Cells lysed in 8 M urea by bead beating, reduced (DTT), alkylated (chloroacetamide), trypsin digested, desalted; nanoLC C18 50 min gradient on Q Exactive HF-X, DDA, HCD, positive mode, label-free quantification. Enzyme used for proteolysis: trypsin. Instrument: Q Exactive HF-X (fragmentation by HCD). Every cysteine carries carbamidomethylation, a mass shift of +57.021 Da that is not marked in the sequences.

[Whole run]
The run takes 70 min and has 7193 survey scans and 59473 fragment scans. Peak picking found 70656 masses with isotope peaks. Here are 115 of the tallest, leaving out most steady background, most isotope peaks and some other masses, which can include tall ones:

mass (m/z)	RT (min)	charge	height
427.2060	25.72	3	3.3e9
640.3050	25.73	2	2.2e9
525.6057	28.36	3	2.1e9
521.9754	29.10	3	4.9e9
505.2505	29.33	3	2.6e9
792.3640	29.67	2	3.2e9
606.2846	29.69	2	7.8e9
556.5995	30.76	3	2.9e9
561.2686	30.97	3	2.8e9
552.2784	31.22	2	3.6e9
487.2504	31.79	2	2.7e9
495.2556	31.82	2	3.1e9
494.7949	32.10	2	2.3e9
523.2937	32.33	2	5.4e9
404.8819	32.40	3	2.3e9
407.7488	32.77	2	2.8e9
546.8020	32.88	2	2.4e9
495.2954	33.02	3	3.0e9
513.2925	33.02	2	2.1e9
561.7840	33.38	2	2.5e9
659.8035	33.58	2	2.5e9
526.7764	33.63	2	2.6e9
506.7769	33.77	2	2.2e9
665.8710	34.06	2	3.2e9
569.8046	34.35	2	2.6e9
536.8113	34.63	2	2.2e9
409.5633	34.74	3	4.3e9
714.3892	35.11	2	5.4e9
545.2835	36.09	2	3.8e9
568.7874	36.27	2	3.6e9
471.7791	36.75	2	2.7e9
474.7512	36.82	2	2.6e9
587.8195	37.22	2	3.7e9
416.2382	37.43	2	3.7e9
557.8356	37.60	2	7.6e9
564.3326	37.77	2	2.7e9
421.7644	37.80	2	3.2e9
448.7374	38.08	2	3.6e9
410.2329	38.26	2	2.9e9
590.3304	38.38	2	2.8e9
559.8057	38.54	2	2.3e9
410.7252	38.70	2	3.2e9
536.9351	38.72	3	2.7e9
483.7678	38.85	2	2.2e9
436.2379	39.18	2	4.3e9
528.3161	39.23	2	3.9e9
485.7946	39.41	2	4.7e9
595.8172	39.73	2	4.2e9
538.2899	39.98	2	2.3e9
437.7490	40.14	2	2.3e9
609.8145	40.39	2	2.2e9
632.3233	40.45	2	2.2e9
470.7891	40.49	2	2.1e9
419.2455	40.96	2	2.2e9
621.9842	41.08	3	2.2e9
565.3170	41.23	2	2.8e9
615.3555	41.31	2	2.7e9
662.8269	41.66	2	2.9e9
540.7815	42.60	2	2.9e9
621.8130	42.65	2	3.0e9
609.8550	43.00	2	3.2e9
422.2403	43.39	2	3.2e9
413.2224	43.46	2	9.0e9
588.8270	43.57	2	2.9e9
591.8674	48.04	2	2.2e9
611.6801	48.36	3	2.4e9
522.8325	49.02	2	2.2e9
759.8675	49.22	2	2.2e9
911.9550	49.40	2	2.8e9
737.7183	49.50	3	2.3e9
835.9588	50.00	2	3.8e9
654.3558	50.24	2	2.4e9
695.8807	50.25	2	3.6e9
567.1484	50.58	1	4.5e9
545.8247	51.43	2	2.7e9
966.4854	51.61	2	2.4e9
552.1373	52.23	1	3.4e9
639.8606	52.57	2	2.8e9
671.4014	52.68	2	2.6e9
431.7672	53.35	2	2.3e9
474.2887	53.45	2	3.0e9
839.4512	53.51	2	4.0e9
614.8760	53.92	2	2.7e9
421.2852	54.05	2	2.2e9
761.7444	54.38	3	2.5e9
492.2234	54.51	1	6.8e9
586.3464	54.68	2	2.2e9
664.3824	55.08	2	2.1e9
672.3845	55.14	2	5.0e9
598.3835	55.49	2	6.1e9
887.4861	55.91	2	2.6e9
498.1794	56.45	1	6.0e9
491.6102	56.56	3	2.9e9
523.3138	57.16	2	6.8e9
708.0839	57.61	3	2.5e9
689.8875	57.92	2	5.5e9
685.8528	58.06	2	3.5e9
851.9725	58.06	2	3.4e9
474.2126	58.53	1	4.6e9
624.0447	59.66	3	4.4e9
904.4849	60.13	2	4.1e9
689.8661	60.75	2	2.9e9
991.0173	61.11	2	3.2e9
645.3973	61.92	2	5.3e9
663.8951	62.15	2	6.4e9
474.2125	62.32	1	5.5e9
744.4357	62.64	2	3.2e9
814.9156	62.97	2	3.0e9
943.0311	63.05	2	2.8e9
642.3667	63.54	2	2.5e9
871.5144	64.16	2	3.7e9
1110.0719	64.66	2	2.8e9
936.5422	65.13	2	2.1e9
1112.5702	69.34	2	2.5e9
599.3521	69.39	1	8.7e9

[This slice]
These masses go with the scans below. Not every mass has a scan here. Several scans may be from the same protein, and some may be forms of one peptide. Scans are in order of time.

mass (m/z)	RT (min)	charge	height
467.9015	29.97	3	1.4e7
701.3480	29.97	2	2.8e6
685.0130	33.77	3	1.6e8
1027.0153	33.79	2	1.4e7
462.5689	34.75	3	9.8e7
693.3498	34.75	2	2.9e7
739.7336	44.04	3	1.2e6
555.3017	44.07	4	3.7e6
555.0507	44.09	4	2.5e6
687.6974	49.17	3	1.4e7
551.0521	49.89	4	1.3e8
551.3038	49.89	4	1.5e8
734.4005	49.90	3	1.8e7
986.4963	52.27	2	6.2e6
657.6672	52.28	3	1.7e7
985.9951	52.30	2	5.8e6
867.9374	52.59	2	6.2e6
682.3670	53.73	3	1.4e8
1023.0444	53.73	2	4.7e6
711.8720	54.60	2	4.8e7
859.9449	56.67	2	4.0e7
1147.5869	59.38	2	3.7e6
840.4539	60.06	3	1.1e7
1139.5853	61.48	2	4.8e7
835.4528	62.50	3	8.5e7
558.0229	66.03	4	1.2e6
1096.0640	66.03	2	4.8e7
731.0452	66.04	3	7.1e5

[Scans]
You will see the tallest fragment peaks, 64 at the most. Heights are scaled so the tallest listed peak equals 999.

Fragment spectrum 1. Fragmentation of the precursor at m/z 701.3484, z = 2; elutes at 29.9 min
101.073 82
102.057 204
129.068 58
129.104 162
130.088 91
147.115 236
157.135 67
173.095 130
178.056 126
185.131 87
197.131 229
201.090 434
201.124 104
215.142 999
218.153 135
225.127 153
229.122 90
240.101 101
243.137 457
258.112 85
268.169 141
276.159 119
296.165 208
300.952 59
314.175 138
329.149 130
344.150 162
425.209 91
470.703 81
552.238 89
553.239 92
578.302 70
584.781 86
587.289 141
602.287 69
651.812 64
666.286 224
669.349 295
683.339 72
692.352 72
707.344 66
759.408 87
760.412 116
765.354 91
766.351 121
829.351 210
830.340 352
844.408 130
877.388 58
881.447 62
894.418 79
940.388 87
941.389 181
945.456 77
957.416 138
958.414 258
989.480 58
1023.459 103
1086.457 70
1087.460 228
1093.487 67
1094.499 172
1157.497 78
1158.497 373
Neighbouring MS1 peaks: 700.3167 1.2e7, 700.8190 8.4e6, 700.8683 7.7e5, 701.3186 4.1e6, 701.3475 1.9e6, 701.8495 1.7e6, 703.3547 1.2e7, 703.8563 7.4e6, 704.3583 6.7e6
Peptide matches: {"VEDLTHEGM(ox)GVAK": "90%"}
Protein: 23S rRNA (Uracil(1939)-C(5))-methyltransferase RlmD (rlmD, A0AAW8R6R8)
Interpreted peaks: 102.057 is imm(E), 129.104 is y1-H2O+, 130.088 is y1-NH3+, 147.115 is y1+, 201.124 is a2+, 218.153 is y2+, 229.122 is b2+, 344.150 is b3+, 578.302 is y6+, 587.289 is y11++, 651.812 is y12++, 669.349 is parent-CH4SO++, 707.344 is y7+, 844.408 is y8+, 945.456 is y9+
Probably mixed in: ELAEQYNM(ox)EEK/2 at m/z 700.31, with 243.137 is b2+, 276.159 is y2+, 314.175 is b3+, 552.238 is y4+, 666.286 is y5+, 829.351 is y6+, 957.416 is y7+, 1086.457 is y8+, 1157.497 is y9+

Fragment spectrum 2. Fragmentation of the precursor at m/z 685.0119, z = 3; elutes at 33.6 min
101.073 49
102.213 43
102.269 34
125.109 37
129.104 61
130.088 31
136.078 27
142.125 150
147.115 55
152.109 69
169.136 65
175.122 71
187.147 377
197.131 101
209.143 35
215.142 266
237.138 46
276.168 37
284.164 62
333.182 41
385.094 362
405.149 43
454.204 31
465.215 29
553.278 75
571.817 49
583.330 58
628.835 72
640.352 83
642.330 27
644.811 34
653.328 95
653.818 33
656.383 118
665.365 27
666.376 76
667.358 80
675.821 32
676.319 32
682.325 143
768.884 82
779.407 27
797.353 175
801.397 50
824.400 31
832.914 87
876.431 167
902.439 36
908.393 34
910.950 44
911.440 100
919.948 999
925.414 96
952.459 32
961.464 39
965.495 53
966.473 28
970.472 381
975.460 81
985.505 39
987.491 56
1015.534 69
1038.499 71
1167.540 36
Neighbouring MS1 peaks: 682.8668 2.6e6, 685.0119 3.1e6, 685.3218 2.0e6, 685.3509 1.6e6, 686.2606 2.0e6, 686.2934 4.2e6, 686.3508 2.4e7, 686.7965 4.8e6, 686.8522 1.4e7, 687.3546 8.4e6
Peptide matches: {"LTSSQNRVELQDENYTR": "99%"}
Protein: 23S rRNA (Uracil(1939)-C(5))-methyltransferase RlmD (rlmD, A0AAW8R6R8)
Interpreted peaks: 101.073 is imm(Q), 136.078 is imm(Y), 175.122 is y1+, 187.147 is a2+, 197.131 is b2-H2O+, 215.142 is b2+, 276.168 is y2+, 284.164 is b3-H2O+, 454.204 is y7-H2O++, 553.278 is y4+, 682.325 is y5+, 768.884 is y12++, 797.353 is y6+, 824.400 is y13-NH3++, 832.914 is y13++, 876.431 is y14++, 908.393 is y7-NH3+, 910.950 is y15-H2O++, 911.440 is y15-NH3++, 919.948 is y15++, 925.414 is y7+, 961.464 is y16-H2O++, 970.472 is y16++, 1015.534 is b9+, 1038.499 is y8+, 1167.540 is y9+

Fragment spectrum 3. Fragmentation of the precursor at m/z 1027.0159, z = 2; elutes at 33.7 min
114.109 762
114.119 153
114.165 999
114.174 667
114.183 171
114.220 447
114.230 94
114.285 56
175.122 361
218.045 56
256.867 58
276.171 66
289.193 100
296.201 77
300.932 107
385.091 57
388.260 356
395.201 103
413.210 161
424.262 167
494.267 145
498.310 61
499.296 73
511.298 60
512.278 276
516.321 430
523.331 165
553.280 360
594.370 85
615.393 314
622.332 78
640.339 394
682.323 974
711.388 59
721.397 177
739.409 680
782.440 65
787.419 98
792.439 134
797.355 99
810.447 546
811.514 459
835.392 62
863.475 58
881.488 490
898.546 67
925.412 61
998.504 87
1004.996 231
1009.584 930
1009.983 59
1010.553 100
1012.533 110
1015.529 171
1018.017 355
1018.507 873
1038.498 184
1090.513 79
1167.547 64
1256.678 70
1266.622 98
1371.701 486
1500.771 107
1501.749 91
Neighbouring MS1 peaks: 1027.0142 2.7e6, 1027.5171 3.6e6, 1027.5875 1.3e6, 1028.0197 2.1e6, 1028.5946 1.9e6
The same neutral mass as scan 2, in a different charge state and at about the same time. Recurring here: scan 2's y1+, y2+, y4+, y5+, y6+, y7+, y8+ and y9+.
Peptide matches: {"LTSSQNRVELQDENYTR": "99%"}
Protein: 23S rRNA (Uracil(1939)-C(5))-methyltransferase RlmD (rlmD, A0AAW8R6R8)
Interpreted peaks: 175.122 is y1+, 276.171 is y2+, 498.310 is int. RVEL, 553.280 is y4+, 682.323 is y5+, 787.419 is b7+, 797.355 is y6+, 925.412 is y7+, 998.504 is b9-NH3+, 1015.529 is b9+, 1018.017 is parent-H2O++, 1018.507 is parent-NH3++, 1038.498 is y8+, 1167.547 is y9+, 1256.678 is b11+, 1266.622 is y10+, 1371.701 is b12+

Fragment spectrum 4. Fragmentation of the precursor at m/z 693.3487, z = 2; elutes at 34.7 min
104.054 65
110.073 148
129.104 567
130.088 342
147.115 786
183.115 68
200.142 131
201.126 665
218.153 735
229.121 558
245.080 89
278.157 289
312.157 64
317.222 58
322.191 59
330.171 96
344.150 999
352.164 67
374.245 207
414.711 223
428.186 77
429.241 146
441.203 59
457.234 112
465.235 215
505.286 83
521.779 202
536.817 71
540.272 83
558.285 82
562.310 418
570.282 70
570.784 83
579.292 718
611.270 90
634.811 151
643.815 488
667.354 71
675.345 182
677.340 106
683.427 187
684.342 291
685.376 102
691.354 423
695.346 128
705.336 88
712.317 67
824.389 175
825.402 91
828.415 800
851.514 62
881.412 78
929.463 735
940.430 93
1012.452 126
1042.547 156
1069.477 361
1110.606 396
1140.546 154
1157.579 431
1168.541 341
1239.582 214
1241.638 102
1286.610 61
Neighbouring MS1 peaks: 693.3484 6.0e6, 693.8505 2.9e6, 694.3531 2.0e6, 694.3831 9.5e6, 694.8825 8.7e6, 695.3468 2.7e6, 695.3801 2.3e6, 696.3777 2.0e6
Relative to scan 1, the neutral mass is about 16.00 Da lighter. The peaks in common include scan 1's b2+, b3+, y1+ and y2+. Shifted by that mass, divided by the ion's charge: that scan's y6+ to 562.310, y7+ to 691.354, y8+ to 828.415, y9+ to 929.463, y11++ to 579.292.
Peptide matches: {"VEDLTHEGMGVAK": "99%"}
Protein: 23S rRNA (Uracil(1939)-C(5))-methyltransferase RlmD (rlmD, A0AAW8R6R8)
Interpreted peaks: 104.054 is imm(M), 110.073 is imm(H), 129.104 is y1-H2O+, 130.088 is y1-NH3+, 147.115 is y1+, 200.142 is y2-H2O+, 201.126 is a2+, 218.153 is y2+, 229.121 is b2+, 245.080 is int. ED, 312.157 is int. DLT-H2O, 317.222 is y3+, 330.171 is int. DLT, 344.150 is b3+, 374.245 is y4+, 414.711 is y8++, 429.241 is a4+, 457.234 is b4+, 465.235 is y9++, 505.286 is y5+, 521.779 is y10++, 540.272 is b5-H2O+, 558.285 is b5+, 562.310 is y6+, 570.282 is y11-H2O++, 570.784 is y11-NH3++, 579.292 is y11++, 634.811 is y12-H2O++, 643.815 is y12++, 667.354 is a6+, 677.340 is b6-H2O+, 684.342 is parent-H2O++, 691.354 is y7+, 695.346 is b6+, 824.389 is b7+, 828.415 is y8+, 881.412 is b8+, 929.463 is y9+, 1012.452 is b9+, 1042.547 is y10+, 1069.477 is b10+, 1140.546 is y11-NH3+, 1157.579 is y11+, 1168.541 is b11+, 1239.582 is b12+

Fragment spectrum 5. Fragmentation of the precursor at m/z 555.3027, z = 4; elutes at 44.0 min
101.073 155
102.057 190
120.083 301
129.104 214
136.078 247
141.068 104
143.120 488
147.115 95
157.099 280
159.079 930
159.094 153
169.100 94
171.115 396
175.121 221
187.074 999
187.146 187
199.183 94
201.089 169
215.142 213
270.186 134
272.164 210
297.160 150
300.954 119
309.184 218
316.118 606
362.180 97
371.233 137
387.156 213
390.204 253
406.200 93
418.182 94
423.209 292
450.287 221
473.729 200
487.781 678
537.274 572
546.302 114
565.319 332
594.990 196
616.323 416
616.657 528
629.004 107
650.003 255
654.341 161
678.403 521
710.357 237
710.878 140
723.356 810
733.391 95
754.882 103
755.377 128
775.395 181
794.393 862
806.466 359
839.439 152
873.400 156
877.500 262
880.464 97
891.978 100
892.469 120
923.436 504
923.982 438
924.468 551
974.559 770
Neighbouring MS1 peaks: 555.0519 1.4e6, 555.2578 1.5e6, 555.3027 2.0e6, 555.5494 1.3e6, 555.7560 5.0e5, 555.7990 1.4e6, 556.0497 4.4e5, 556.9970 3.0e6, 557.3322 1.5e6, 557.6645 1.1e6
Peptide matches: {"VGITPLQHM(ox)SYPAQLDFKR as its M+1 isotope": "90%", "VGITPLQH(ox)MSYPAQLDFKR as its M+1 isotope": "5%"}
These differ only in where the modification sits.
Protein: 23S rRNA (Uracil(1939)-C(5))-methyltransferase RlmD (rlmD, A0AAW8R6R8)
Interpreted peaks (best match): 101.073 is imm(Q), 120.083 is imm(F), 129.104 is a2+, 136.078 is imm(Y), 157.099 is b2+, 175.121 is y1+, 270.186 is b3+, 272.164 is int. GIT, 297.160 is int. PAQ, 371.233 is b4+, 450.287 is y3+, 487.781 is y8++, 565.319 is y4+, 616.323 is y15+++, 616.657 is y15+++ isotope, 650.003 is y16+++, 678.403 is y5+, 754.882 is y12++, 806.466 is y6+, 877.500 is y7+, 891.978 is y15-CH4SO++, 923.982 is y15++, 974.559 is y8+

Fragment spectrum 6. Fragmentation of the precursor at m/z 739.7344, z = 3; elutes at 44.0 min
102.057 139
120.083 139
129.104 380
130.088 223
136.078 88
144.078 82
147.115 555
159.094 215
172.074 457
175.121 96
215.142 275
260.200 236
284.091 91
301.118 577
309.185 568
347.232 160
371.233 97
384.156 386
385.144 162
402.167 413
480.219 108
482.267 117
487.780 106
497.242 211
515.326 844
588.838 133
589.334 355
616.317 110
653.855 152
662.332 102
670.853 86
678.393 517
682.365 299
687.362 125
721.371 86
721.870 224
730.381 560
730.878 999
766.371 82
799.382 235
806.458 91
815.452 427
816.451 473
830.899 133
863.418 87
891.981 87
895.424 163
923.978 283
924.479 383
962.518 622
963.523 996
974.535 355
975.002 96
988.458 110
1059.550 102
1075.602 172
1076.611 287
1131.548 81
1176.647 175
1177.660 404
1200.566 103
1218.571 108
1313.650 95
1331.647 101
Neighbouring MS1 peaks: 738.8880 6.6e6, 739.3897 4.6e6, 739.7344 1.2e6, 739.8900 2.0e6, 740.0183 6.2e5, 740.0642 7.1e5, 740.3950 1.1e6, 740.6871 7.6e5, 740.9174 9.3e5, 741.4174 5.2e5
Peptide matches: {"VGITPLQHM(ox)SYPAQLDFKR": "90%"}
Protein: 23S rRNA (Uracil(1939)-C(5))-methyltransferase RlmD (rlmD, A0AAW8R6R8)
Interpreted peaks: 120.083 is imm(F), 129.104 is a2+, 136.078 is imm(Y), 175.121 is y1+, 371.233 is b4+, 487.780 is y8++, 662.332 is b12-NH3++, 670.853 is b12++, 678.393 is y5+, 806.458 is y6+, 891.981 is y15-CH4SO++, 923.978 is y15++, 924.479 is y15++ isotope, 974.535 is y8+, 1059.550 is y18++
Probably mixed in: NGETIFHYPASLK/2 at m/z 738.89, with 147.115 is y1+, 172.074 is b2+, 260.200 is y2+, 301.118 is b3+, 347.232 is y3+, 402.167 is b4+, 515.326 is y5+, 799.382 is b7+, 815.452 is y7+, 962.518 is y8+, 1075.602 is y9+, 1176.647 is y10+

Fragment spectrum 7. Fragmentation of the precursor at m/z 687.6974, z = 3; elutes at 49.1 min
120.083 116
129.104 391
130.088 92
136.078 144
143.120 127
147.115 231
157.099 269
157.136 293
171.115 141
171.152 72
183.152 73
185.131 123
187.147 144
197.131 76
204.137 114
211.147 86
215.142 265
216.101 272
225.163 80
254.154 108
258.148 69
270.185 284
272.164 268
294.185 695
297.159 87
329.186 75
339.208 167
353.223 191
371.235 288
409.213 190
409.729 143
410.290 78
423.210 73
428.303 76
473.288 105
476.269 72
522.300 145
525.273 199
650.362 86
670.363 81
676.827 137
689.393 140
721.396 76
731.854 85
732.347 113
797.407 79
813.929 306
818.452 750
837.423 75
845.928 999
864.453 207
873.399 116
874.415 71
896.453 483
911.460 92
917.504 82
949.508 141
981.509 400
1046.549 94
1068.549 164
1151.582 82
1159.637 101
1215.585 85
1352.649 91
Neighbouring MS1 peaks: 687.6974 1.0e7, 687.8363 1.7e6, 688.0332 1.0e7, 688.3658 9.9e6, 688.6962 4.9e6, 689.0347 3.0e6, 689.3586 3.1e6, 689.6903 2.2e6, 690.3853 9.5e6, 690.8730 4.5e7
Against scan 6, this peptide measures about 156.11 Da lighter. Recurring here: that scan's b4+. Moved by the same mass, divided by the ion's charge: that scan's y6+ to 650.362 (y5+ here), y8++ to 409.729 (y7++ here), y15++ to 845.928 (y14++ here).
Peptide matches: {"VGITPLQHM(ox)SYPAQLDFK": "99%"}
Protein: 23S rRNA (Uracil(1939)-C(5))-methyltransferase RlmD (rlmD, A0AAW8R6R8)
Interpreted peaks: 120.083 is imm(F), 129.104 is a2+, 130.088 is y1-NH3+, 136.078 is imm(Y), 143.120 is int. GI-CO, 147.115 is y1+, 157.099 is b2+, 171.115 is int. GI, 183.152 is int. PL-CO, 187.147 is int. IT-CO, 197.131 is int. IT-H2O, 211.147 is int. PL, 215.142 is int. IT, 254.154 is int. GIT-H2O, 270.185 is b3+, 272.164 is int. GIT, 294.185 is y2+, 297.159 is int. PAQ, 339.208 is int. PLQ, 353.223 is b4-H2O+, 371.235 is b4+, 409.213 is y3+, 409.729 is y7++, 476.269 is int. PLQH, 522.300 is y4+, 525.273 is int. PAQLD, 650.362 is y5+, 676.827 is y11++, 721.396 is y6+, 731.854 is y12-H2O++, 732.347 is y12-NH3++, 797.407 is y13++, 813.929 is y14-CH4SO++, 818.452 is y7+, 845.928 is y14++, 864.453 is y15-CH4SO++, 896.453 is y15++, 981.509 is y8+, 1068.549 is y9+, 1151.582 is y10-CH4SO+, 1215.585 is y10+, 1352.649 is y11+

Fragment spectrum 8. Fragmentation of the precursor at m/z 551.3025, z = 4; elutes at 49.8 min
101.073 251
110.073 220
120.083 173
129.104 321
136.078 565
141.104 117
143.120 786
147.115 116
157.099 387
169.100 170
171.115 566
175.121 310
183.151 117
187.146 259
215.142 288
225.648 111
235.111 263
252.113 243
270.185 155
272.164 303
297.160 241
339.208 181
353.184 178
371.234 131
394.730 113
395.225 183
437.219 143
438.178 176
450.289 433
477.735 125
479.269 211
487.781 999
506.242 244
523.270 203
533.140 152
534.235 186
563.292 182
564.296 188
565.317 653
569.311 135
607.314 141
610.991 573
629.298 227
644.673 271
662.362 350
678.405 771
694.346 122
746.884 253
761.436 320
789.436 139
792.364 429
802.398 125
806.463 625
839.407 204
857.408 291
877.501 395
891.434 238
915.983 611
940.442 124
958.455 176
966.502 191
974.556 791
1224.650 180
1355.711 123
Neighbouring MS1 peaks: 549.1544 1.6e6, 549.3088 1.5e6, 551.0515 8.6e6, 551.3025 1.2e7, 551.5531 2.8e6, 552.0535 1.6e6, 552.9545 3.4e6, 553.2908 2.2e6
Peptide matches: {"VGITPLQHMSYPAQLDFKR as its M+1 isotope": "99%"}
Protein: 23S rRNA (Uracil(1939)-C(5))-methyltransferase RlmD (rlmD, A0AAW8R6R8)
Interpreted peaks: 101.073 is imm(Q), 110.073 is imm(H), 120.083 is imm(F), 129.104 is a2+, 136.078 is imm(Y), 141.104 is int. PA-CO, 143.120 is int. GI-CO, 157.099 is b2+, 169.100 is int. PA, 171.115 is int. GI, 175.121 is y1+, 187.146 is int. IT-CO, 215.142 is int. IT, 225.648 is y3++, 270.185 is b3+, 272.164 is int. GIT, 297.160 is int. PAQ, 339.208 is int. PLQ, 371.234 is b4+, 394.730 is y6-H2O++, 395.225 is y6-NH3++, 450.289 is y3+, 479.269 is y8-NH3++, 487.781 is y8++, 565.317 is y4+, 569.311 is y9++, 607.314 is int. PLQHM, 610.991 is y15+++, 644.673 is y16+++, 678.405 is y5+, 694.346 is int. PLQHMS, 746.884 is y12++, 789.436 is y6-NH3+, 802.398 is y13-NH3++, 806.463 is y6+, 877.501 is y7+, 915.983 is y15++, 966.502 is y16++, 974.556 is y8+, 1224.650 is y10+

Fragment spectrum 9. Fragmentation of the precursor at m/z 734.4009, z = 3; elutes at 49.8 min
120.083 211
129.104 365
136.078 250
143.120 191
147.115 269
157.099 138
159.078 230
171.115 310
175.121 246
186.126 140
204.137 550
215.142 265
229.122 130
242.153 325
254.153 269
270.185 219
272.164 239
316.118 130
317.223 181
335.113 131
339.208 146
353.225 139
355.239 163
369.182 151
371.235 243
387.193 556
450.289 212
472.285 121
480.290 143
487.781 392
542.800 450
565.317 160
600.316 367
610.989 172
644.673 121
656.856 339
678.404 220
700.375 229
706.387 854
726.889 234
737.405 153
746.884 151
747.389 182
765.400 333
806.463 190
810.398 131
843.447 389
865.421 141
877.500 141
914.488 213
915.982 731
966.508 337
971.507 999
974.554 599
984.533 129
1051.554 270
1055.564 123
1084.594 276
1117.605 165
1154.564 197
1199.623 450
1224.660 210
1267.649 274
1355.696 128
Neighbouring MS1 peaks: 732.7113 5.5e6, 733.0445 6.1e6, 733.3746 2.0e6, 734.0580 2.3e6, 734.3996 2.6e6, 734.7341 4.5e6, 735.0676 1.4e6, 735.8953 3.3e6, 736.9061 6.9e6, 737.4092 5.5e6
Compared with scan 6, the neutral mass is about 16.00 Da lighter. Shared peaks include scan 6's b4+, y1+, y5+, y6+, y8+ and y8++. Shifted by that mass, divided by the ion's charge: that scan's y15++ to 915.982, y18++ to 1051.554.
Peptide matches: {"VGITPLQHMSYPAQLDFKR": "99%"}
Protein: 23S rRNA (Uracil(1939)-C(5))-methyltransferase RlmD (rlmD, A0AAW8R6R8)
Interpreted peaks: 120.083 is imm(F), 129.104 is a2+, 136.078 is imm(Y), 157.099 is b2+, 175.121 is y1+, 254.153 is int. GIT-H2O, 270.185 is b3+, 272.164 is int. GIT, 339.208 is int. PLQ, 353.225 is b4-H2O+, 371.235 is b4+, 450.289 is y3+, 487.781 is y8++, 565.317 is y4+, 644.673 is y16+++, 678.404 is y5+, 746.884 is y12++, 747.389 is y12++ isotope, 806.463 is y6+, 877.500 is y7+, 915.982 is y15++, 966.508 is y16++, 974.554 is y8+, 1051.554 is y18++, 1224.660 is y10+, 1355.696 is y11+

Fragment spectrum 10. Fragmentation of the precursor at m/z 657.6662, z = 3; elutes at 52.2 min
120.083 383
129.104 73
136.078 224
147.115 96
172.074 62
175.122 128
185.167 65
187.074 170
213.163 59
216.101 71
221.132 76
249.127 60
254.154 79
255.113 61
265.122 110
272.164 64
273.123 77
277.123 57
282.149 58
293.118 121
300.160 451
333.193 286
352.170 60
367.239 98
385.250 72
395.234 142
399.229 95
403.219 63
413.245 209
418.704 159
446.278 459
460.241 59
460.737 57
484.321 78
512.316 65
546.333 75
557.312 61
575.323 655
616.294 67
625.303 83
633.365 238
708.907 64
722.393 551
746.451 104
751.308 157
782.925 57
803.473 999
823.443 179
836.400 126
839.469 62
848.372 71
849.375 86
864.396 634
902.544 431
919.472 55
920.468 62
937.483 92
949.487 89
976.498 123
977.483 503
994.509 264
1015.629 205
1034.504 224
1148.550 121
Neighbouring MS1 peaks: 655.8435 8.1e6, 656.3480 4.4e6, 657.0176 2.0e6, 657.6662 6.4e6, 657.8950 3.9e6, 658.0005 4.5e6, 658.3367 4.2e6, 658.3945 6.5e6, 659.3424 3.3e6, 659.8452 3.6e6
Peptide matches: {"DNYRDSLLGNTFEISAR": "99%"}
Protein: a variant or close relative of 23S rRNA (Uracil(1939)-C(5))-methyltransferase RlmD (rlmD, A0AAW8R6R8)
Interpreted peaks: 120.083 is imm(F), 136.078 is imm(Y), 172.074 is int. GN, 175.122 is y1+, 216.101 is int. NT, 221.132 is int. TF-CO, 249.127 is int. TF, 254.154 is int. ISA-H2O, 255.113 is int. GNT-H2O, 272.164 is int. ISA, 273.123 is int. GNT, 277.123 is int. FE, 333.193 is y3+, 403.219 is y7-H2O++, 446.278 is y4+, 460.241 is y8-H2O++, 460.737 is y8-NH3++, 557.312 is y5-H2O+, 575.323 is y5+, 616.294 is b11-H2O++, 625.303 is b11++, 722.393 is y6+, 751.308 is b6+, 823.443 is y7+, 836.400 is a7+, 864.396 is b7+, 919.472 is y8-H2O+, 920.468 is y8-NH3+, 937.483 is y8+, 949.487 is a8+, 976.498 is y9-H2O+, 977.483 is b8+, 994.509 is y9+, 1034.504 is b9+, 1148.550 is b10+
Probably mixed in: EGILVGISSGAAIK/2 at m/z 657.89, with 147.115 is y1+, 187.074 is b2+, 300.160 is b3+, 413.245 is b4+, 512.316 is b5+, 546.333 is y6+, 633.365 is y7+, 746.451 is y8+, 803.473 is y9+, 902.544 is y10+, 1015.629 is y11+

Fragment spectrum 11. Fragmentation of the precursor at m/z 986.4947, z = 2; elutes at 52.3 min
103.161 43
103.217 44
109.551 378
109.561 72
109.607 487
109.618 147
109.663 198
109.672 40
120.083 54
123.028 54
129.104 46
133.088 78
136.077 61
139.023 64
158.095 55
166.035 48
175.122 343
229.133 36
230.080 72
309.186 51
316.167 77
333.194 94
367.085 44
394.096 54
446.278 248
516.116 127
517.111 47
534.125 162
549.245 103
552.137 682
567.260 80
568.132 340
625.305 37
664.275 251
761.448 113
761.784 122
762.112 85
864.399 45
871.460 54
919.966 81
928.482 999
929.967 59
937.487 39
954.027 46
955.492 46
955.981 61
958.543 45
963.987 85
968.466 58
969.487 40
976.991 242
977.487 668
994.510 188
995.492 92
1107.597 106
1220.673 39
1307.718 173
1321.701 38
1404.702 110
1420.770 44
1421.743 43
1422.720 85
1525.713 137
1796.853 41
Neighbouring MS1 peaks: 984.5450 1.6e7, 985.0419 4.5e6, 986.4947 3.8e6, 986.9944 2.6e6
Peptide matches: {"DNYRDSLLGNTFEISAR as its M+1 isotope": "99%"}
Protein: a variant or close relative of 23S rRNA (Uracil(1939)-C(5))-methyltransferase RlmD (rlmD, A0AAW8R6R8)
Interpreted peaks: 120.083 is imm(F), 136.077 is imm(Y), 158.095 is y1-NH3+, 175.122 is y1+, 229.133 is y2-NH3+, 230.080 is b2+, 316.167 is y3-NH3+, 333.194 is y3+, 446.278 is y4+, 549.245 is b4+, 625.305 is b11++, 664.275 is b5+, 864.399 is b7+, 871.460 is y15++, 919.966 is y16-NH3++, 928.482 is y16++, 937.487 is y8+, 976.991 is parent-H2O++, 977.487 is b8+, 994.510 is y9+, 1107.597 is y10+, 1220.673 is y11+, 1307.718 is y12+, 1525.713 is b13+, 1796.853 is b16+

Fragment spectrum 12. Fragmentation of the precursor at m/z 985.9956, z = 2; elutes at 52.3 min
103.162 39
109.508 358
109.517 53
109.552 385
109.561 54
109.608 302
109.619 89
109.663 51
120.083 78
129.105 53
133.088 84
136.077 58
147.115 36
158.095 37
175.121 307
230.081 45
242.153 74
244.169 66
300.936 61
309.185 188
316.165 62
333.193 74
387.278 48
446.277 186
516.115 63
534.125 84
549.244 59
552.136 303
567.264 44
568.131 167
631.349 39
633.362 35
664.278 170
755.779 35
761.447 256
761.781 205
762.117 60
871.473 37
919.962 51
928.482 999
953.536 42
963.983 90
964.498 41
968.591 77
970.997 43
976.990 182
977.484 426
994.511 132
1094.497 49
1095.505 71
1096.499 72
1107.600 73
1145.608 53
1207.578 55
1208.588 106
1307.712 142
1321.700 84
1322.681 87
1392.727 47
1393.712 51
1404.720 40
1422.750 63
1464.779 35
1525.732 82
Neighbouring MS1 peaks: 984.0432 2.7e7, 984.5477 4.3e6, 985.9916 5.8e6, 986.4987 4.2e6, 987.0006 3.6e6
Same neutral mass as scan 10, in a different charge state and at about the same time. Shared peaks include that scan's b8+, y1+, y3+, y4+ and y9+.
Peptide matches: {"DNYRDSLLGNTFEISAR": "99%"}
Protein: a variant or close relative of 23S rRNA (Uracil(1939)-C(5))-methyltransferase RlmD (rlmD, A0AAW8R6R8)
Interpreted peaks: 120.083 is imm(F), 136.077 is imm(Y), 158.095 is y1-NH3+, 175.121 is y1+, 230.081 is b2+, 316.165 is y3-NH3+, 333.193 is y3+, 446.277 is y4+, 549.244 is b4+, 664.278 is b5+, 919.962 is y16-NH3++, 928.482 is y16++, 976.990 is parent-H2O++, 977.484 is b8+, 994.511 is y9+, 1107.600 is y10+, 1307.712 is y12+, 1404.720 is y13-H2O+, 1422.750 is y13+, 1525.732 is b13+

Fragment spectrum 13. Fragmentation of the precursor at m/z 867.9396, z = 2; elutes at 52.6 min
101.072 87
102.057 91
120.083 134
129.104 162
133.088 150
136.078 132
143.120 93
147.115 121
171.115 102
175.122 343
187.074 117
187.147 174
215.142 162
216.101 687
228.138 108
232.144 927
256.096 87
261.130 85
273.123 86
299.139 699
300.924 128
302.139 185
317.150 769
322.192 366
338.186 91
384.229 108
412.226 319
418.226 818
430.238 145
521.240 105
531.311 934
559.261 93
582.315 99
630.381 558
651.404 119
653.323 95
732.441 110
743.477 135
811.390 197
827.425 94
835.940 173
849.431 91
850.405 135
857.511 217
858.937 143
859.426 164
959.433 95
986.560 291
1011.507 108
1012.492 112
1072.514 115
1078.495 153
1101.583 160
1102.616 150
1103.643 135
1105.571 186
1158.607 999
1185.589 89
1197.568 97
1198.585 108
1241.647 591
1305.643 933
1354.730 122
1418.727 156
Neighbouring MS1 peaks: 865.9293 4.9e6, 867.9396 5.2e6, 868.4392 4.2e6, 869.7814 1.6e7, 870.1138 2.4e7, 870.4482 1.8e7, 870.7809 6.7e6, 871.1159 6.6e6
Peptide matches: {"TNTIM(ox)GDENIVLWGR": "99%"}
Protein: a variant or close relative of 23S rRNA (Uracil(1939)-C(5))-methyltransferase RlmD (rlmD, A0AAW8R6R8)
Interpreted peaks: 102.057 is imm(E), 175.122 is y1+, 187.147 is int. TI-CO, 215.142 is int. TI, 216.101 is b2+, 228.138 is int. NI, 232.144 is y2+, 261.130 is int. IM(ox), 299.139 is b3-H2O+, 317.150 is b3+, 412.226 is b4-H2O+, 418.226 is y3+, 430.238 is b4+, 531.311 is y4+, 559.261 is b5-H2O+, 630.381 is y5+, 653.323 is y11++, 835.940 is parent-CH4SO++, 857.511 is y7+, 858.937 is parent-H2O++, 859.426 is parent-NH3++, 986.560 is y8+, 1101.583 is y9+, 1158.607 is y10+, 1241.647 is y11-CH4SO+, 1305.643 is y11+, 1354.730 is y12-CH4SO+, 1418.727 is y12+

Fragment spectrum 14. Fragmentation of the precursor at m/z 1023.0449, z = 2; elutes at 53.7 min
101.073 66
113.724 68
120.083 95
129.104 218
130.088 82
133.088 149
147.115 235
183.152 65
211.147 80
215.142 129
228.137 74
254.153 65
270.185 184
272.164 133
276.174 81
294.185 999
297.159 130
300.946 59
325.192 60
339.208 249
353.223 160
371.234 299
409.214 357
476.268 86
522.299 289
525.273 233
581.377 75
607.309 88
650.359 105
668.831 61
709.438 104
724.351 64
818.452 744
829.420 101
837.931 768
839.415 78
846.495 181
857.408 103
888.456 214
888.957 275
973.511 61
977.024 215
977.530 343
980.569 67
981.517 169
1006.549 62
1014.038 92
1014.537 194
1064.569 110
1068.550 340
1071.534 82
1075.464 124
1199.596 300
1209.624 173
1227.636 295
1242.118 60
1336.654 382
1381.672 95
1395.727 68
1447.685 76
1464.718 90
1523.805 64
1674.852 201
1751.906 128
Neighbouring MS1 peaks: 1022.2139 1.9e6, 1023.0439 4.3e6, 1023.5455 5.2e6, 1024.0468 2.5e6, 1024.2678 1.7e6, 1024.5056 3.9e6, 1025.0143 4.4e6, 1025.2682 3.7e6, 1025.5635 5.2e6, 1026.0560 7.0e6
Compared with scan 7, this peptide measures about 16.00 Da lighter. Shared peaks include scan 7's y1+, y2+, y3+, y4+, y5+, y7+, y8+ and y9+. Moved by the same mass, divided by the ion's charge: that scan's y10+ to 1199.596, y11+ to 1336.654, y11++ to 668.831, y14++ to 837.931, y15++ to 888.456.
Peptide matches: {"VGITPLQHMSYPAQLDFK": "99%"}
Protein: 23S rRNA (Uracil(1939)-C(5))-methyltransferase RlmD (rlmD, A0AAW8R6R8)
Interpreted peaks: 101.073 is imm(Q), 120.083 is imm(F), 129.104 is a2+, 130.088 is y1-NH3+, 147.115 is y1+, 183.152 is int. PL-CO, 211.147 is int. PL, 215.142 is int. IT, 254.153 is int. GIT-H2O, 270.185 is b3+, 272.164 is int. GIT, 276.174 is y2-H2O+, 294.185 is y2+, 297.159 is int. PAQ, 339.208 is int. PLQ, 353.223 is b4-H2O+, 371.234 is b4+, 409.214 is y3+, 476.268 is int. PLQH, 522.299 is y4+, 525.273 is int. PAQLD, 581.377 is b6+, 607.309 is int. PLQHM, 650.359 is y5+, 668.831 is y11++, 709.438 is b7+, 724.351 is y12-NH3++, 818.452 is y7+, 829.420 is y14-NH3++, 837.931 is y14++, 846.495 is b8+, 888.456 is y15++, 888.957 is y15++ isotope, 973.511 is y17++, 977.530 is b9+, 981.517 is y8+, 1014.038 is parent-H2O++, 1014.537 is parent-NH3++, 1064.569 is b10+, 1068.550 is y9+, 1199.596 is y10+, 1209.624 is b11-H2O+, 1227.636 is b11+, 1336.654 is y11+, 1395.727 is b13+, 1447.685 is y12-NH3+, 1464.718 is y12+, 1674.852 is y14+, 1751.906 is b16+

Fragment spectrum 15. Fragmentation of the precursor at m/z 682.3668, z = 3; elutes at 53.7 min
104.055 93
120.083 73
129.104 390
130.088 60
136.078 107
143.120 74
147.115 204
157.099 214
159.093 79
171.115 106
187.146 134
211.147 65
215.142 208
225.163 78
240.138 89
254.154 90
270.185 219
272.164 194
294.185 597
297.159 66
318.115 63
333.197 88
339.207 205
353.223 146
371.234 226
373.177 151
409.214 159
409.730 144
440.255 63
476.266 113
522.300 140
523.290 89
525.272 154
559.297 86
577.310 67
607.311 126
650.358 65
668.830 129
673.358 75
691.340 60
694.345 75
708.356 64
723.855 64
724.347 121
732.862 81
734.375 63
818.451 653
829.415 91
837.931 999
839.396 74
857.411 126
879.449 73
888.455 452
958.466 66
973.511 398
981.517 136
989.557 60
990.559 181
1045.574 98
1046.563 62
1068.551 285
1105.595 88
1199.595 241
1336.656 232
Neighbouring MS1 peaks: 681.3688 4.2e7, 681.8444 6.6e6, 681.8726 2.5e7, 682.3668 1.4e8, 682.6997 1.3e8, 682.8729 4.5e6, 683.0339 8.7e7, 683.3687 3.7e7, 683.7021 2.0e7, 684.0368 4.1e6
Same neutral mass as scan 14, at another charge and at about the same time. Shared peaks include that scan's y8+, y9+, y10+, y11+, y11++, y14++, y15++ and y17++.
Peptide matches: {"VGITPLQHMSYPAQLDFK": "99%"}
Protein: 23S rRNA (Uracil(1939)-C(5))-methyltransferase RlmD (rlmD, A0AAW8R6R8)
Interpreted peaks: 104.055 is imm(M), 120.083 is imm(F), 129.104 is a2+, 130.088 is y1-NH3+, 136.078 is imm(Y), 143.120 is int. GI-CO, 147.115 is y1+, 157.099 is b2+, 171.115 is int. GI, 187.146 is int. IT-CO, 211.147 is int. PL, 215.142 is int. IT, 254.154 is int. GIT-H2O, 270.185 is b3+, 272.164 is int. GIT, 294.185 is y2+, 297.159 is int. PAQ, 339.207 is int. PLQ, 353.223 is b4-H2O+, 371.234 is b4+, 409.214 is y3+, 409.730 is y7++, 440.255 is int. TPLQ, 476.266 is int. PLQH, 522.300 is y4+, 525.272 is int. PAQLD, 607.311 is int. PLQHM, 650.358 is y5+, 668.830 is y11++, 694.345 is int. PLQHMS, 723.855 is y12-H2O++, 724.347 is y12-NH3++, 732.862 is y12++, 818.451 is y7+, 829.415 is y14-NH3++, 837.931 is y14++, 879.449 is y15-H2O++, 888.455 is y15++, 973.511 is y17++, 981.517 is y8+, 1046.563 is b10-H2O+, 1068.551 is y9+, 1199.595 is y10+, 1336.656 is y11+

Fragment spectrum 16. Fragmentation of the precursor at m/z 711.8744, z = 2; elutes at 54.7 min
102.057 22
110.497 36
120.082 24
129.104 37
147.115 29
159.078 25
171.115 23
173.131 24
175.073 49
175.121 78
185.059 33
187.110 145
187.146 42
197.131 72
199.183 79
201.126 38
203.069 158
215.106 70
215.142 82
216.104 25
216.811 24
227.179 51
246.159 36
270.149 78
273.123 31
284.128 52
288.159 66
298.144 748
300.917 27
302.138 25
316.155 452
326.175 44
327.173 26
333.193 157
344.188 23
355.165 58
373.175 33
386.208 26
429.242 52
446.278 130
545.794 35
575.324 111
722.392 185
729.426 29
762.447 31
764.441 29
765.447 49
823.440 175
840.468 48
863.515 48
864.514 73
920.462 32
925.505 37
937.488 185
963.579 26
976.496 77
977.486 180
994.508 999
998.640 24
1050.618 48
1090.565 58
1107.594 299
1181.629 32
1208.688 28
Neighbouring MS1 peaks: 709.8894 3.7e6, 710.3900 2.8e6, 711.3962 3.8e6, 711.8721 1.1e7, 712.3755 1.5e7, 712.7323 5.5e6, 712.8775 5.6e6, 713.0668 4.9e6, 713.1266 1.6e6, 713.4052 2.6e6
Against scan 12, this peptide measures about 548.24 Da lighter. Shared peaks include that scan's y1+, y3+, y4+, y9+ and y10+. Shifted by that mass: that scan's b8+ to 429.242 (b4+ here).
Peptide matches: {"DSLLGNTFEISAR": "99%"}
Protein: a variant or close relative of 23S rRNA (Uracil(1939)-C(5))-methyltransferase RlmD (rlmD, A0AAW8R6R8)
Interpreted peaks: 102.057 is imm(E), 120.082 is imm(F), 159.078 is int. SA, 171.115 is int. LG, 173.131 is int. SL-CO, 175.073 is a2+, 175.121 is y1+, 185.059 is b2-H2O+, 199.183 is int. LL-CO, 201.126 is int. SL, 203.069 is b2+, 227.179 is int. LL, 246.159 is y2+, 273.123 is int. GNT, 288.159 is a3+, 298.144 is b3-H2O+, 316.155 is b3+, 333.193 is y3+, 386.208 is int. LGNT, 429.242 is b4+, 446.278 is y4+, 575.324 is y5+, 722.392 is y6+, 823.440 is y7+, 920.462 is y8-NH3+, 937.488 is y8+, 976.496 is y9-H2O+, 977.486 is y9-NH3+, 994.508 is y9+, 1090.565 is y10-NH3+, 1107.594 is y10+

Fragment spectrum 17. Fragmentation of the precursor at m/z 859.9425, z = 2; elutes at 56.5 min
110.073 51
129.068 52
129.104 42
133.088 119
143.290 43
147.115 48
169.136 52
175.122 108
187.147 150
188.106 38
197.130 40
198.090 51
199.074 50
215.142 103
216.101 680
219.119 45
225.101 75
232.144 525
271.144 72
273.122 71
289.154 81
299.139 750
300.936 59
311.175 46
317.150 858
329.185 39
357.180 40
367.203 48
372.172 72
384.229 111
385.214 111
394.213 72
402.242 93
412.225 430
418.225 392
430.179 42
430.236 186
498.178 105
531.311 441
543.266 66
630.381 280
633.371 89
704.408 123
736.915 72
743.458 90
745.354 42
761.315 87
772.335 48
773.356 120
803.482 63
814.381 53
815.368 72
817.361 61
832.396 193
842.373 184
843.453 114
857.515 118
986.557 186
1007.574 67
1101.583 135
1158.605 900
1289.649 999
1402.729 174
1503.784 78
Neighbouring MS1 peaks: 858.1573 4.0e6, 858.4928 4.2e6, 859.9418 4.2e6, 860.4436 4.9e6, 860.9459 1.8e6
Compared with scan 13, the neutral mass is about 15.99 Da lighter. Recurring here: that scan's y2+, y3+, y4+, y5+, y7+, y8+, y9+ and y10+. Moved by the same mass: that scan's y11+ to 1289.649, y12+ to 1402.729.
Peptide matches: {"TNTIMGDENIVLWGR": "99%"}
Protein: a variant or close relative of 23S rRNA (Uracil(1939)-C(5))-methyltransferase RlmD (rlmD, A0AAW8R6R8)
Interpreted peaks: 175.122 is y1+, 187.147 is int. TI-CO, 188.106 is a2+, 197.130 is int. TI-H2O, 198.090 is b2-H2O+, 199.074 is b2-NH3+, 215.142 is int. TI, 216.101 is b2+, 232.144 is y2+, 289.154 is a3+, 299.139 is b3-H2O+, 311.175 is int. NTI-H2O, 317.150 is b3+, 329.185 is int. NTI, 357.180 is int. ENI, 402.242 is a4+, 412.225 is b4-H2O+, 418.225 is y3+, 430.236 is b4+, 531.311 is y4+, 543.266 is b5-H2O+, 630.381 is y5+, 857.515 is y7+, 986.557 is y8+, 1101.583 is y9+, 1158.605 is y10+, 1289.649 is y11+, 1402.729 is y12+, 1503.784 is y13+

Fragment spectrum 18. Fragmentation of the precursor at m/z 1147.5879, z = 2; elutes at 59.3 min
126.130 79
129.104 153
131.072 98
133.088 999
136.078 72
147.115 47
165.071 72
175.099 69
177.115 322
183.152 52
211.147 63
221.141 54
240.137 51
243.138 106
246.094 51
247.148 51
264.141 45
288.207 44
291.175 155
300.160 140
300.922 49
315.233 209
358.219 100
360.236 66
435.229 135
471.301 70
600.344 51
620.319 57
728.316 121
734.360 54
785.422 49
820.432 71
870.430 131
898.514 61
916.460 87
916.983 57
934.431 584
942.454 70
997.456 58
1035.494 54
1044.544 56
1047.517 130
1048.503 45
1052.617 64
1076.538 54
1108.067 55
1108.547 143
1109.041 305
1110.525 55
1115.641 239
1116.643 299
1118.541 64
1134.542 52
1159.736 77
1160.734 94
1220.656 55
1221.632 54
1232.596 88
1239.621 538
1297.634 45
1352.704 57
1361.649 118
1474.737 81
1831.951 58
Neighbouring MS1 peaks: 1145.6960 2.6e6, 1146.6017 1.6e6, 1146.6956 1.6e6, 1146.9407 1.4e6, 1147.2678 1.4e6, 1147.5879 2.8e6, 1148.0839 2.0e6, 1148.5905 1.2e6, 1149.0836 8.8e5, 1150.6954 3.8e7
Peptide matches: {"IEGYPLFIENALPGEEM(ox)EVK": "99%"}
Protein: 23S rRNA (Uracil(1939)-C(5))-methyltransferase RlmD (rlmD, A0AAW8R6R8)
Interpreted peaks: 129.104 is y1-H2O+, 136.078 is imm(Y), 147.115 is y1+, 243.138 is b2+, 300.160 is b3+, 358.219 is int. PLF, 471.301 is int. PLFI, 600.344 is int. PLFIE, 820.432 is b7+, 870.430 is y8-CH4SO+, 916.460 is y16++, 934.431 is y8+, 1044.544 is b9-H2O+, 1047.517 is y9+, 1118.541 is y10+, 1232.596 is y11+, 1361.649 is y12+, 1474.737 is y13+, 1831.951 is y16+

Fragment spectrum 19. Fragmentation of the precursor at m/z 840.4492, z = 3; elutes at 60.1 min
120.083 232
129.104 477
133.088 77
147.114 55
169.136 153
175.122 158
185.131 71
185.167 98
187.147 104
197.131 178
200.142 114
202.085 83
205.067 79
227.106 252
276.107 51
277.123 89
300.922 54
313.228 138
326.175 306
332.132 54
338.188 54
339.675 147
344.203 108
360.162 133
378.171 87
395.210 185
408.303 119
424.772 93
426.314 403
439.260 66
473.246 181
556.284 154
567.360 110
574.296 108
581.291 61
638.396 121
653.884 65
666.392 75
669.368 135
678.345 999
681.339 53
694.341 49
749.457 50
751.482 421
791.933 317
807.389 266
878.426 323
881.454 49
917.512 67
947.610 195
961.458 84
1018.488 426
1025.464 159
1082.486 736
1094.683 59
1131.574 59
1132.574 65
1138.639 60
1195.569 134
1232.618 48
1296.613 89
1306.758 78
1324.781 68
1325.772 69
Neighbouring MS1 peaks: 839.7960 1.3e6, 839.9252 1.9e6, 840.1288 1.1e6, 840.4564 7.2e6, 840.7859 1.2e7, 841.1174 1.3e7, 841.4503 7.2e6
Peptide matches: {"IAKLPEVPVFETIGM(ox)AEPWGYR": "99%"}
Protein: 23S rRNA (Uracil(1939)-C(5))-methyltransferase RlmD (rlmD, A0AAW8R6R8)
Interpreted peaks: 120.083 is imm(F), 169.136 is int. VP-CO, 175.122 is y1+, 185.131 is b2+, 197.131 is int. VP, 200.142 is int. AK, 205.067 is int. GM(ox), 227.106 is int. PE, 276.107 is int. GM(ox)A, 277.123 is int. FE, 313.228 is b3+, 326.175 is int. PEV, 338.188 is y2+, 339.675 is y5++, 344.203 is int. PVF, 360.162 is int. FET-H2O, 378.171 is int. FET, 395.210 is y3+, 408.303 is b4-H2O+, 424.772 is b8++, 426.314 is b4+, 439.260 is int. LPEV, 473.246 is int. PVFE, 574.296 is int. PVFET, 581.291 is y4+, 653.884 is b12-H2O++, 669.368 is int. PEVPVF, 678.345 is y5+, 751.482 is b7+, 807.389 is y6+, 878.426 is y7+, 947.610 is b9+, 1018.488 is y9-CH4SO+, 1025.464 is y8+, 1082.486 is y9+, 1094.683 is b10+, 1131.574 is y10-CH4SO+, 1132.574 is y10-CH4SO+ isotope, 1195.569 is y10+, 1232.618 is y11-CH4SO+, 1296.613 is y11+, 1306.758 is b12-H2O+, 1324.781 is b12+, 1325.772 is b12+ isotope

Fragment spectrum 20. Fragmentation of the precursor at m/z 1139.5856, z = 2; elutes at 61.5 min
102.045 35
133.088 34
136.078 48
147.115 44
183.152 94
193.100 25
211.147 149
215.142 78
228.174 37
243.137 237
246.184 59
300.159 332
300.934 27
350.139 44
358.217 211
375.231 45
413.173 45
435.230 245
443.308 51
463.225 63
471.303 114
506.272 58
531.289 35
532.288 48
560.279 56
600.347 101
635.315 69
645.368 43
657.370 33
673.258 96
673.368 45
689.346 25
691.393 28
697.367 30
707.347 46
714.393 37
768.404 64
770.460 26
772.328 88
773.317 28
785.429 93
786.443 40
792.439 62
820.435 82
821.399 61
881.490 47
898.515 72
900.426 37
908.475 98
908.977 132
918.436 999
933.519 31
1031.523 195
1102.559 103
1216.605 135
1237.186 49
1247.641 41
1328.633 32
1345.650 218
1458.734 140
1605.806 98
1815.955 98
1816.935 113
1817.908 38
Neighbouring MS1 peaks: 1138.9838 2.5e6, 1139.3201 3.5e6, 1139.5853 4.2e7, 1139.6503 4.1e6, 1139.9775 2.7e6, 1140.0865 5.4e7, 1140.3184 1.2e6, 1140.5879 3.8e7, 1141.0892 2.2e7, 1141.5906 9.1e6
Against scan 18, this peptide measures about 16.00 Da lighter. The peaks in common include scan 18's b2+, b3+, b7+ and y1+. Moved by the same mass: that scan's y8+ to 918.436, y9+ to 1031.523, y10+ to 1102.559, y11+ to 1216.605, y12+ to 1345.650.
Peptide matches: {"IEGYPLFIENALPGEEMEVK": "99%"}
Protein: 23S rRNA (Uracil(1939)-C(5))-methyltransferase RlmD (rlmD, A0AAW8R6R8)
Interpreted peaks: 136.078 is imm(Y), 147.115 is y1+, 183.152 is int. PL-CO, 211.147 is int. PL, 215.142 is a2+, 228.174 is y2-H2O+, 243.137 is b2+, 246.184 is y2+, 300.159 is b3+, 350.139 is int. EGY, 358.217 is int. PLF, 375.231 is y3+, 413.173 is int. PGEE, 435.230 is a4+, 463.225 is b4+, 471.303 is int. PLFI, 506.272 is y4+, 532.288 is a5+, 560.279 is b5+, 600.347 is int. PLFIE, 635.315 is y5+, 645.368 is a6+, 673.258 is int. PGEEME, 673.368 is b6+, 714.393 is int. PLFIEN, 792.439 is a7+, 820.435 is b7+, 900.426 is y8-H2O+, 908.475 is y16++, 908.977 is y16++ isotope, 918.436 is y8+, 933.519 is b8+, 1031.523 is y9+, 1102.559 is y10+, 1216.605 is y11+, 1247.641 is b11+, 1328.633 is y12-NH3+, 1345.650 is y12+, 1458.734 is y13+, 1605.806 is y14+, 1815.955 is y16+

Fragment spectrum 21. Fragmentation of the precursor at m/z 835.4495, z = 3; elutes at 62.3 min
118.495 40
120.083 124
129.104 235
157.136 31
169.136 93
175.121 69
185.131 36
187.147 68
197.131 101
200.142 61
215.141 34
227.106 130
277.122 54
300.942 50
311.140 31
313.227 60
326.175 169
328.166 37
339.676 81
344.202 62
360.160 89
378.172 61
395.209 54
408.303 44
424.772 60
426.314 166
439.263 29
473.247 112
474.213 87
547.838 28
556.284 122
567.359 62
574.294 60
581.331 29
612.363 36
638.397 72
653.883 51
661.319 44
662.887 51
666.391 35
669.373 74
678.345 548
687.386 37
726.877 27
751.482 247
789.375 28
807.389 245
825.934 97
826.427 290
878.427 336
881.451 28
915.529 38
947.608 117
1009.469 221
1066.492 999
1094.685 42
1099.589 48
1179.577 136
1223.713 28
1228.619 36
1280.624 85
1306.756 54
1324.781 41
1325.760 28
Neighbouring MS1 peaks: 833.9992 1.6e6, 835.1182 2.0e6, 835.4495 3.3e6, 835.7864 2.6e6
Peptide matches: {"IAKLPEVPVFETIGMAEPWGYR as its M+1 isotope": "99%"}
Protein: 23S rRNA (Uracil(1939)-C(5))-methyltransferase RlmD (rlmD, A0AAW8R6R8)
Interpreted peaks: 120.083 is imm(F), 157.136 is a2+, 169.136 is int. VP-CO, 175.121 is y1+, 185.131 is b2+, 187.147 is int. TI-CO, 197.131 is int. VP, 200.142 is int. AK, 215.141 is int. TI, 227.106 is int. PE, 277.122 is int. FE, 313.227 is b3+, 326.175 is int. PEV, 339.676 is y5++, 344.202 is int. PVF, 360.160 is int. FET-H2O, 378.172 is int. FET, 395.209 is y3+, 408.303 is b4-H2O+, 424.772 is b8++, 426.314 is b4+, 439.263 is int. LPEV, 473.247 is int. PVFE, 547.838 is b10++, 574.294 is int. PVFET, 612.363 is b11++, 653.883 is b12-H2O++, 661.319 is y5-NH3+, 662.887 is b12++, 669.373 is int. PEVPVF, 678.345 is y5+, 751.482 is b7+, 789.375 is y6-H2O+, 807.389 is y6+, 878.427 is y7+, 947.608 is b9+, 1009.469 is y8+, 1066.492 is y9+, 1179.577 is y10+, 1223.713 is b11+, 1280.624 is y11+, 1306.756 is b12-H2O+

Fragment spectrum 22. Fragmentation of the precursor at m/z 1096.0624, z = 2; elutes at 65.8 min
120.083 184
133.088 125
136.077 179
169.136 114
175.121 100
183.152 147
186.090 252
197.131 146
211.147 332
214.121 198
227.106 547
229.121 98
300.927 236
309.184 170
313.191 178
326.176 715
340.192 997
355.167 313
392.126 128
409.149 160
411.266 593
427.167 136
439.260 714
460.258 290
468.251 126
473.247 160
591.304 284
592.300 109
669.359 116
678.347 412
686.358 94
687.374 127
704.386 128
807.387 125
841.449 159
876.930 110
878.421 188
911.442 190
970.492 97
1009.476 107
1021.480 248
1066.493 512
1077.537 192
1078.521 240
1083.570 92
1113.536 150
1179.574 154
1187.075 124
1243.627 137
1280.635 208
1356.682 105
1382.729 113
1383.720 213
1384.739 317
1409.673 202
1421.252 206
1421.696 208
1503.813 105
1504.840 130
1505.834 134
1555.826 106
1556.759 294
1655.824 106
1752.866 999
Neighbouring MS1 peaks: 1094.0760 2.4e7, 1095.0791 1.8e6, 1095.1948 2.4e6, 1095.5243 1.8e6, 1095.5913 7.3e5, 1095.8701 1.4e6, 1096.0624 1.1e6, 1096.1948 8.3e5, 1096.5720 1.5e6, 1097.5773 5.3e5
Compared with scan 19, this peptide measures about 328.22 Da lighter. Recurring here: that scan's y1+, y5+, y6+ and y7+.
Peptide matches: {"LPEVPVFETIGMAEPWGYR": "99%"}
Protein: 23S rRNA (Uracil(1939)-C(5))-methyltransferase RlmD (rlmD, A0AAW8R6R8)
Interpreted peaks: 120.083 is imm(F), 136.077 is imm(Y), 175.121 is y1+, 183.152 is a2+, 211.147 is b2+, 326.176 is int. PEV, 340.192 is b3+, 411.266 is a4+, 439.260 is b4+, 473.247 is int. PVFE, 678.347 is y5+, 807.387 is y6+, 876.930 is y15++, 878.421 is y7+, 1009.476 is y8+, 1066.493 is y9+, 1179.574 is y10+, 1280.635 is y11+, 1384.739 is b13+, 1409.673 is y12+, 1556.759 is y13+, 1655.824 is y14+, 1752.866 is y15+

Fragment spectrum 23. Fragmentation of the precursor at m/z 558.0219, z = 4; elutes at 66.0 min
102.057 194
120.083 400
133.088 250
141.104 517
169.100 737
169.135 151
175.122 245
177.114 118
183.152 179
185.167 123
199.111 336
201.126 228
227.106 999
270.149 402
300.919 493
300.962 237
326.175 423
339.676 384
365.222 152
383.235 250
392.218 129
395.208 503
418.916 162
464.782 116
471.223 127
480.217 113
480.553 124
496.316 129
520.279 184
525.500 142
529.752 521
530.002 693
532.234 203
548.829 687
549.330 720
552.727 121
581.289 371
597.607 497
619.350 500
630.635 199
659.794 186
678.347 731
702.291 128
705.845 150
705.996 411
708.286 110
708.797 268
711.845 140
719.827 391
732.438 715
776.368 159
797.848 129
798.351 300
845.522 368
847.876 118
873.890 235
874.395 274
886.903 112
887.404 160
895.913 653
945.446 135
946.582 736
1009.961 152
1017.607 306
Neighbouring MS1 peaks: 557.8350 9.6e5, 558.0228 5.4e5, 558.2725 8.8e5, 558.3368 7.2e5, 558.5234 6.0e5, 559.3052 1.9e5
Peptide matches: {"LPEVPVFETIGMAEPWGYR plus a calcium ion in place of two protons (+37.947 Da), site not determined": "40%", "none of these": "60%"}
Protein: 23S rRNA (Uracil(1939)-C(5))-methyltransferase RlmD (rlmD, A0AAW8R6R8), if the peptide is right
Interpreted peaks: 102.057 is imm(E), 120.083 is imm(F), 175.122 is y1+, 183.152 is a2+, 339.676 is y5++, 395.208 is y3+, 529.752 is y18++++, 530.002 is y18++++ isotope, 581.289 is y4+, 678.347 is y5+, 797.848 is y13++, 886.903 is y15-H2O++, 887.404 is y15-NH3++, 895.913 is y15++, 945.446 is y16++, 1009.961 is y17++

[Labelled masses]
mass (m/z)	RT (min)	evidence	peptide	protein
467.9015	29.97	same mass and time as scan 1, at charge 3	VEDLTHEGM(ox)GVAK	rlmD
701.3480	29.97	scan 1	VEDLTHEGM(ox)GVAK	rlmD
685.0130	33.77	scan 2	LTSSQNRVELQDENYTR	rlmD
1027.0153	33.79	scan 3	LTSSQNRVELQDENYTR	rlmD
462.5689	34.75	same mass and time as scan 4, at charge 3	VEDLTHEGMGVAK	rlmD
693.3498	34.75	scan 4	VEDLTHEGMGVAK	rlmD
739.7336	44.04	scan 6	VGITPLQHM(ox)SYPAQLDFKR	rlmD
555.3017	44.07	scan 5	VGITPLQHM(ox)SYPAQLDFKR as its M+1 isotope (site uncertain)	rlmD
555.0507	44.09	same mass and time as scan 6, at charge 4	VGITPLQHM(ox)SYPAQLDFKR	rlmD
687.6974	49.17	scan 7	VGITPLQHM(ox)SYPAQLDFK	rlmD
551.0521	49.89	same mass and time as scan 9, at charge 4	VGITPLQHMSYPAQLDFKR	rlmD
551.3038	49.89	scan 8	VGITPLQHMSYPAQLDFKR as its M+1 isotope	rlmD
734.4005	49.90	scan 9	VGITPLQHMSYPAQLDFKR	rlmD
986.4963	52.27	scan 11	DNYRDSLLGNTFEISAR as its M+1 isotope	a variant or close relative of rlmD
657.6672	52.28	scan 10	DNYRDSLLGNTFEISAR	a variant or close relative of rlmD
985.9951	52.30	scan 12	DNYRDSLLGNTFEISAR	a variant or close relative of rlmD
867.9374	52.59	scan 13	TNTIM(ox)GDENIVLWGR	a variant or close relative of rlmD
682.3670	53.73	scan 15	VGITPLQHMSYPAQLDFK	rlmD
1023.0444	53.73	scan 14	VGITPLQHMSYPAQLDFK	rlmD
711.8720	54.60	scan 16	DSLLGNTFEISAR	a variant or close relative of rlmD
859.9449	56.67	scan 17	TNTIMGDENIVLWGR	a variant or close relative of rlmD
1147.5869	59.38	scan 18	IEGYPLFIENALPGEEM(ox)EVK	rlmD
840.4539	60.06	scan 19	IAKLPEVPVFETIGM(ox)AEPWGYR	rlmD
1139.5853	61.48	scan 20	IEGYPLFIENALPGEEMEVK	rlmD
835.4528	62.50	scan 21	IAKLPEVPVFETIGMAEPWGYR as its M+1 isotope	rlmD
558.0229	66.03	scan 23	LPEVPVFETIGMAEPWGYR with a calcium ion in place of two protons (+37.947 Da); the site is not settled (only a guess)	rlmD, if the peptide is right
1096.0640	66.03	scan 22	LPEVPVFETIGMAEPWGYR	rlmD
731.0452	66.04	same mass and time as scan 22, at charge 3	LPEVPVFETIGMAEPWGYR	rlmD

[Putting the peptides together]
- Scans 1, 2, 3, 4, 5, 6, 7, 8, 9, 10, 11, 12, 13, 14, 15, 16, 17, 18, 19, 20, 21 and 22: 10 peptides of 23S rRNA (Uracil(1939)-C(5))-methyltransferase RlmD (rlmD, A0AAW8R6R8) or of its close relatives. Scan 23 may belong here too.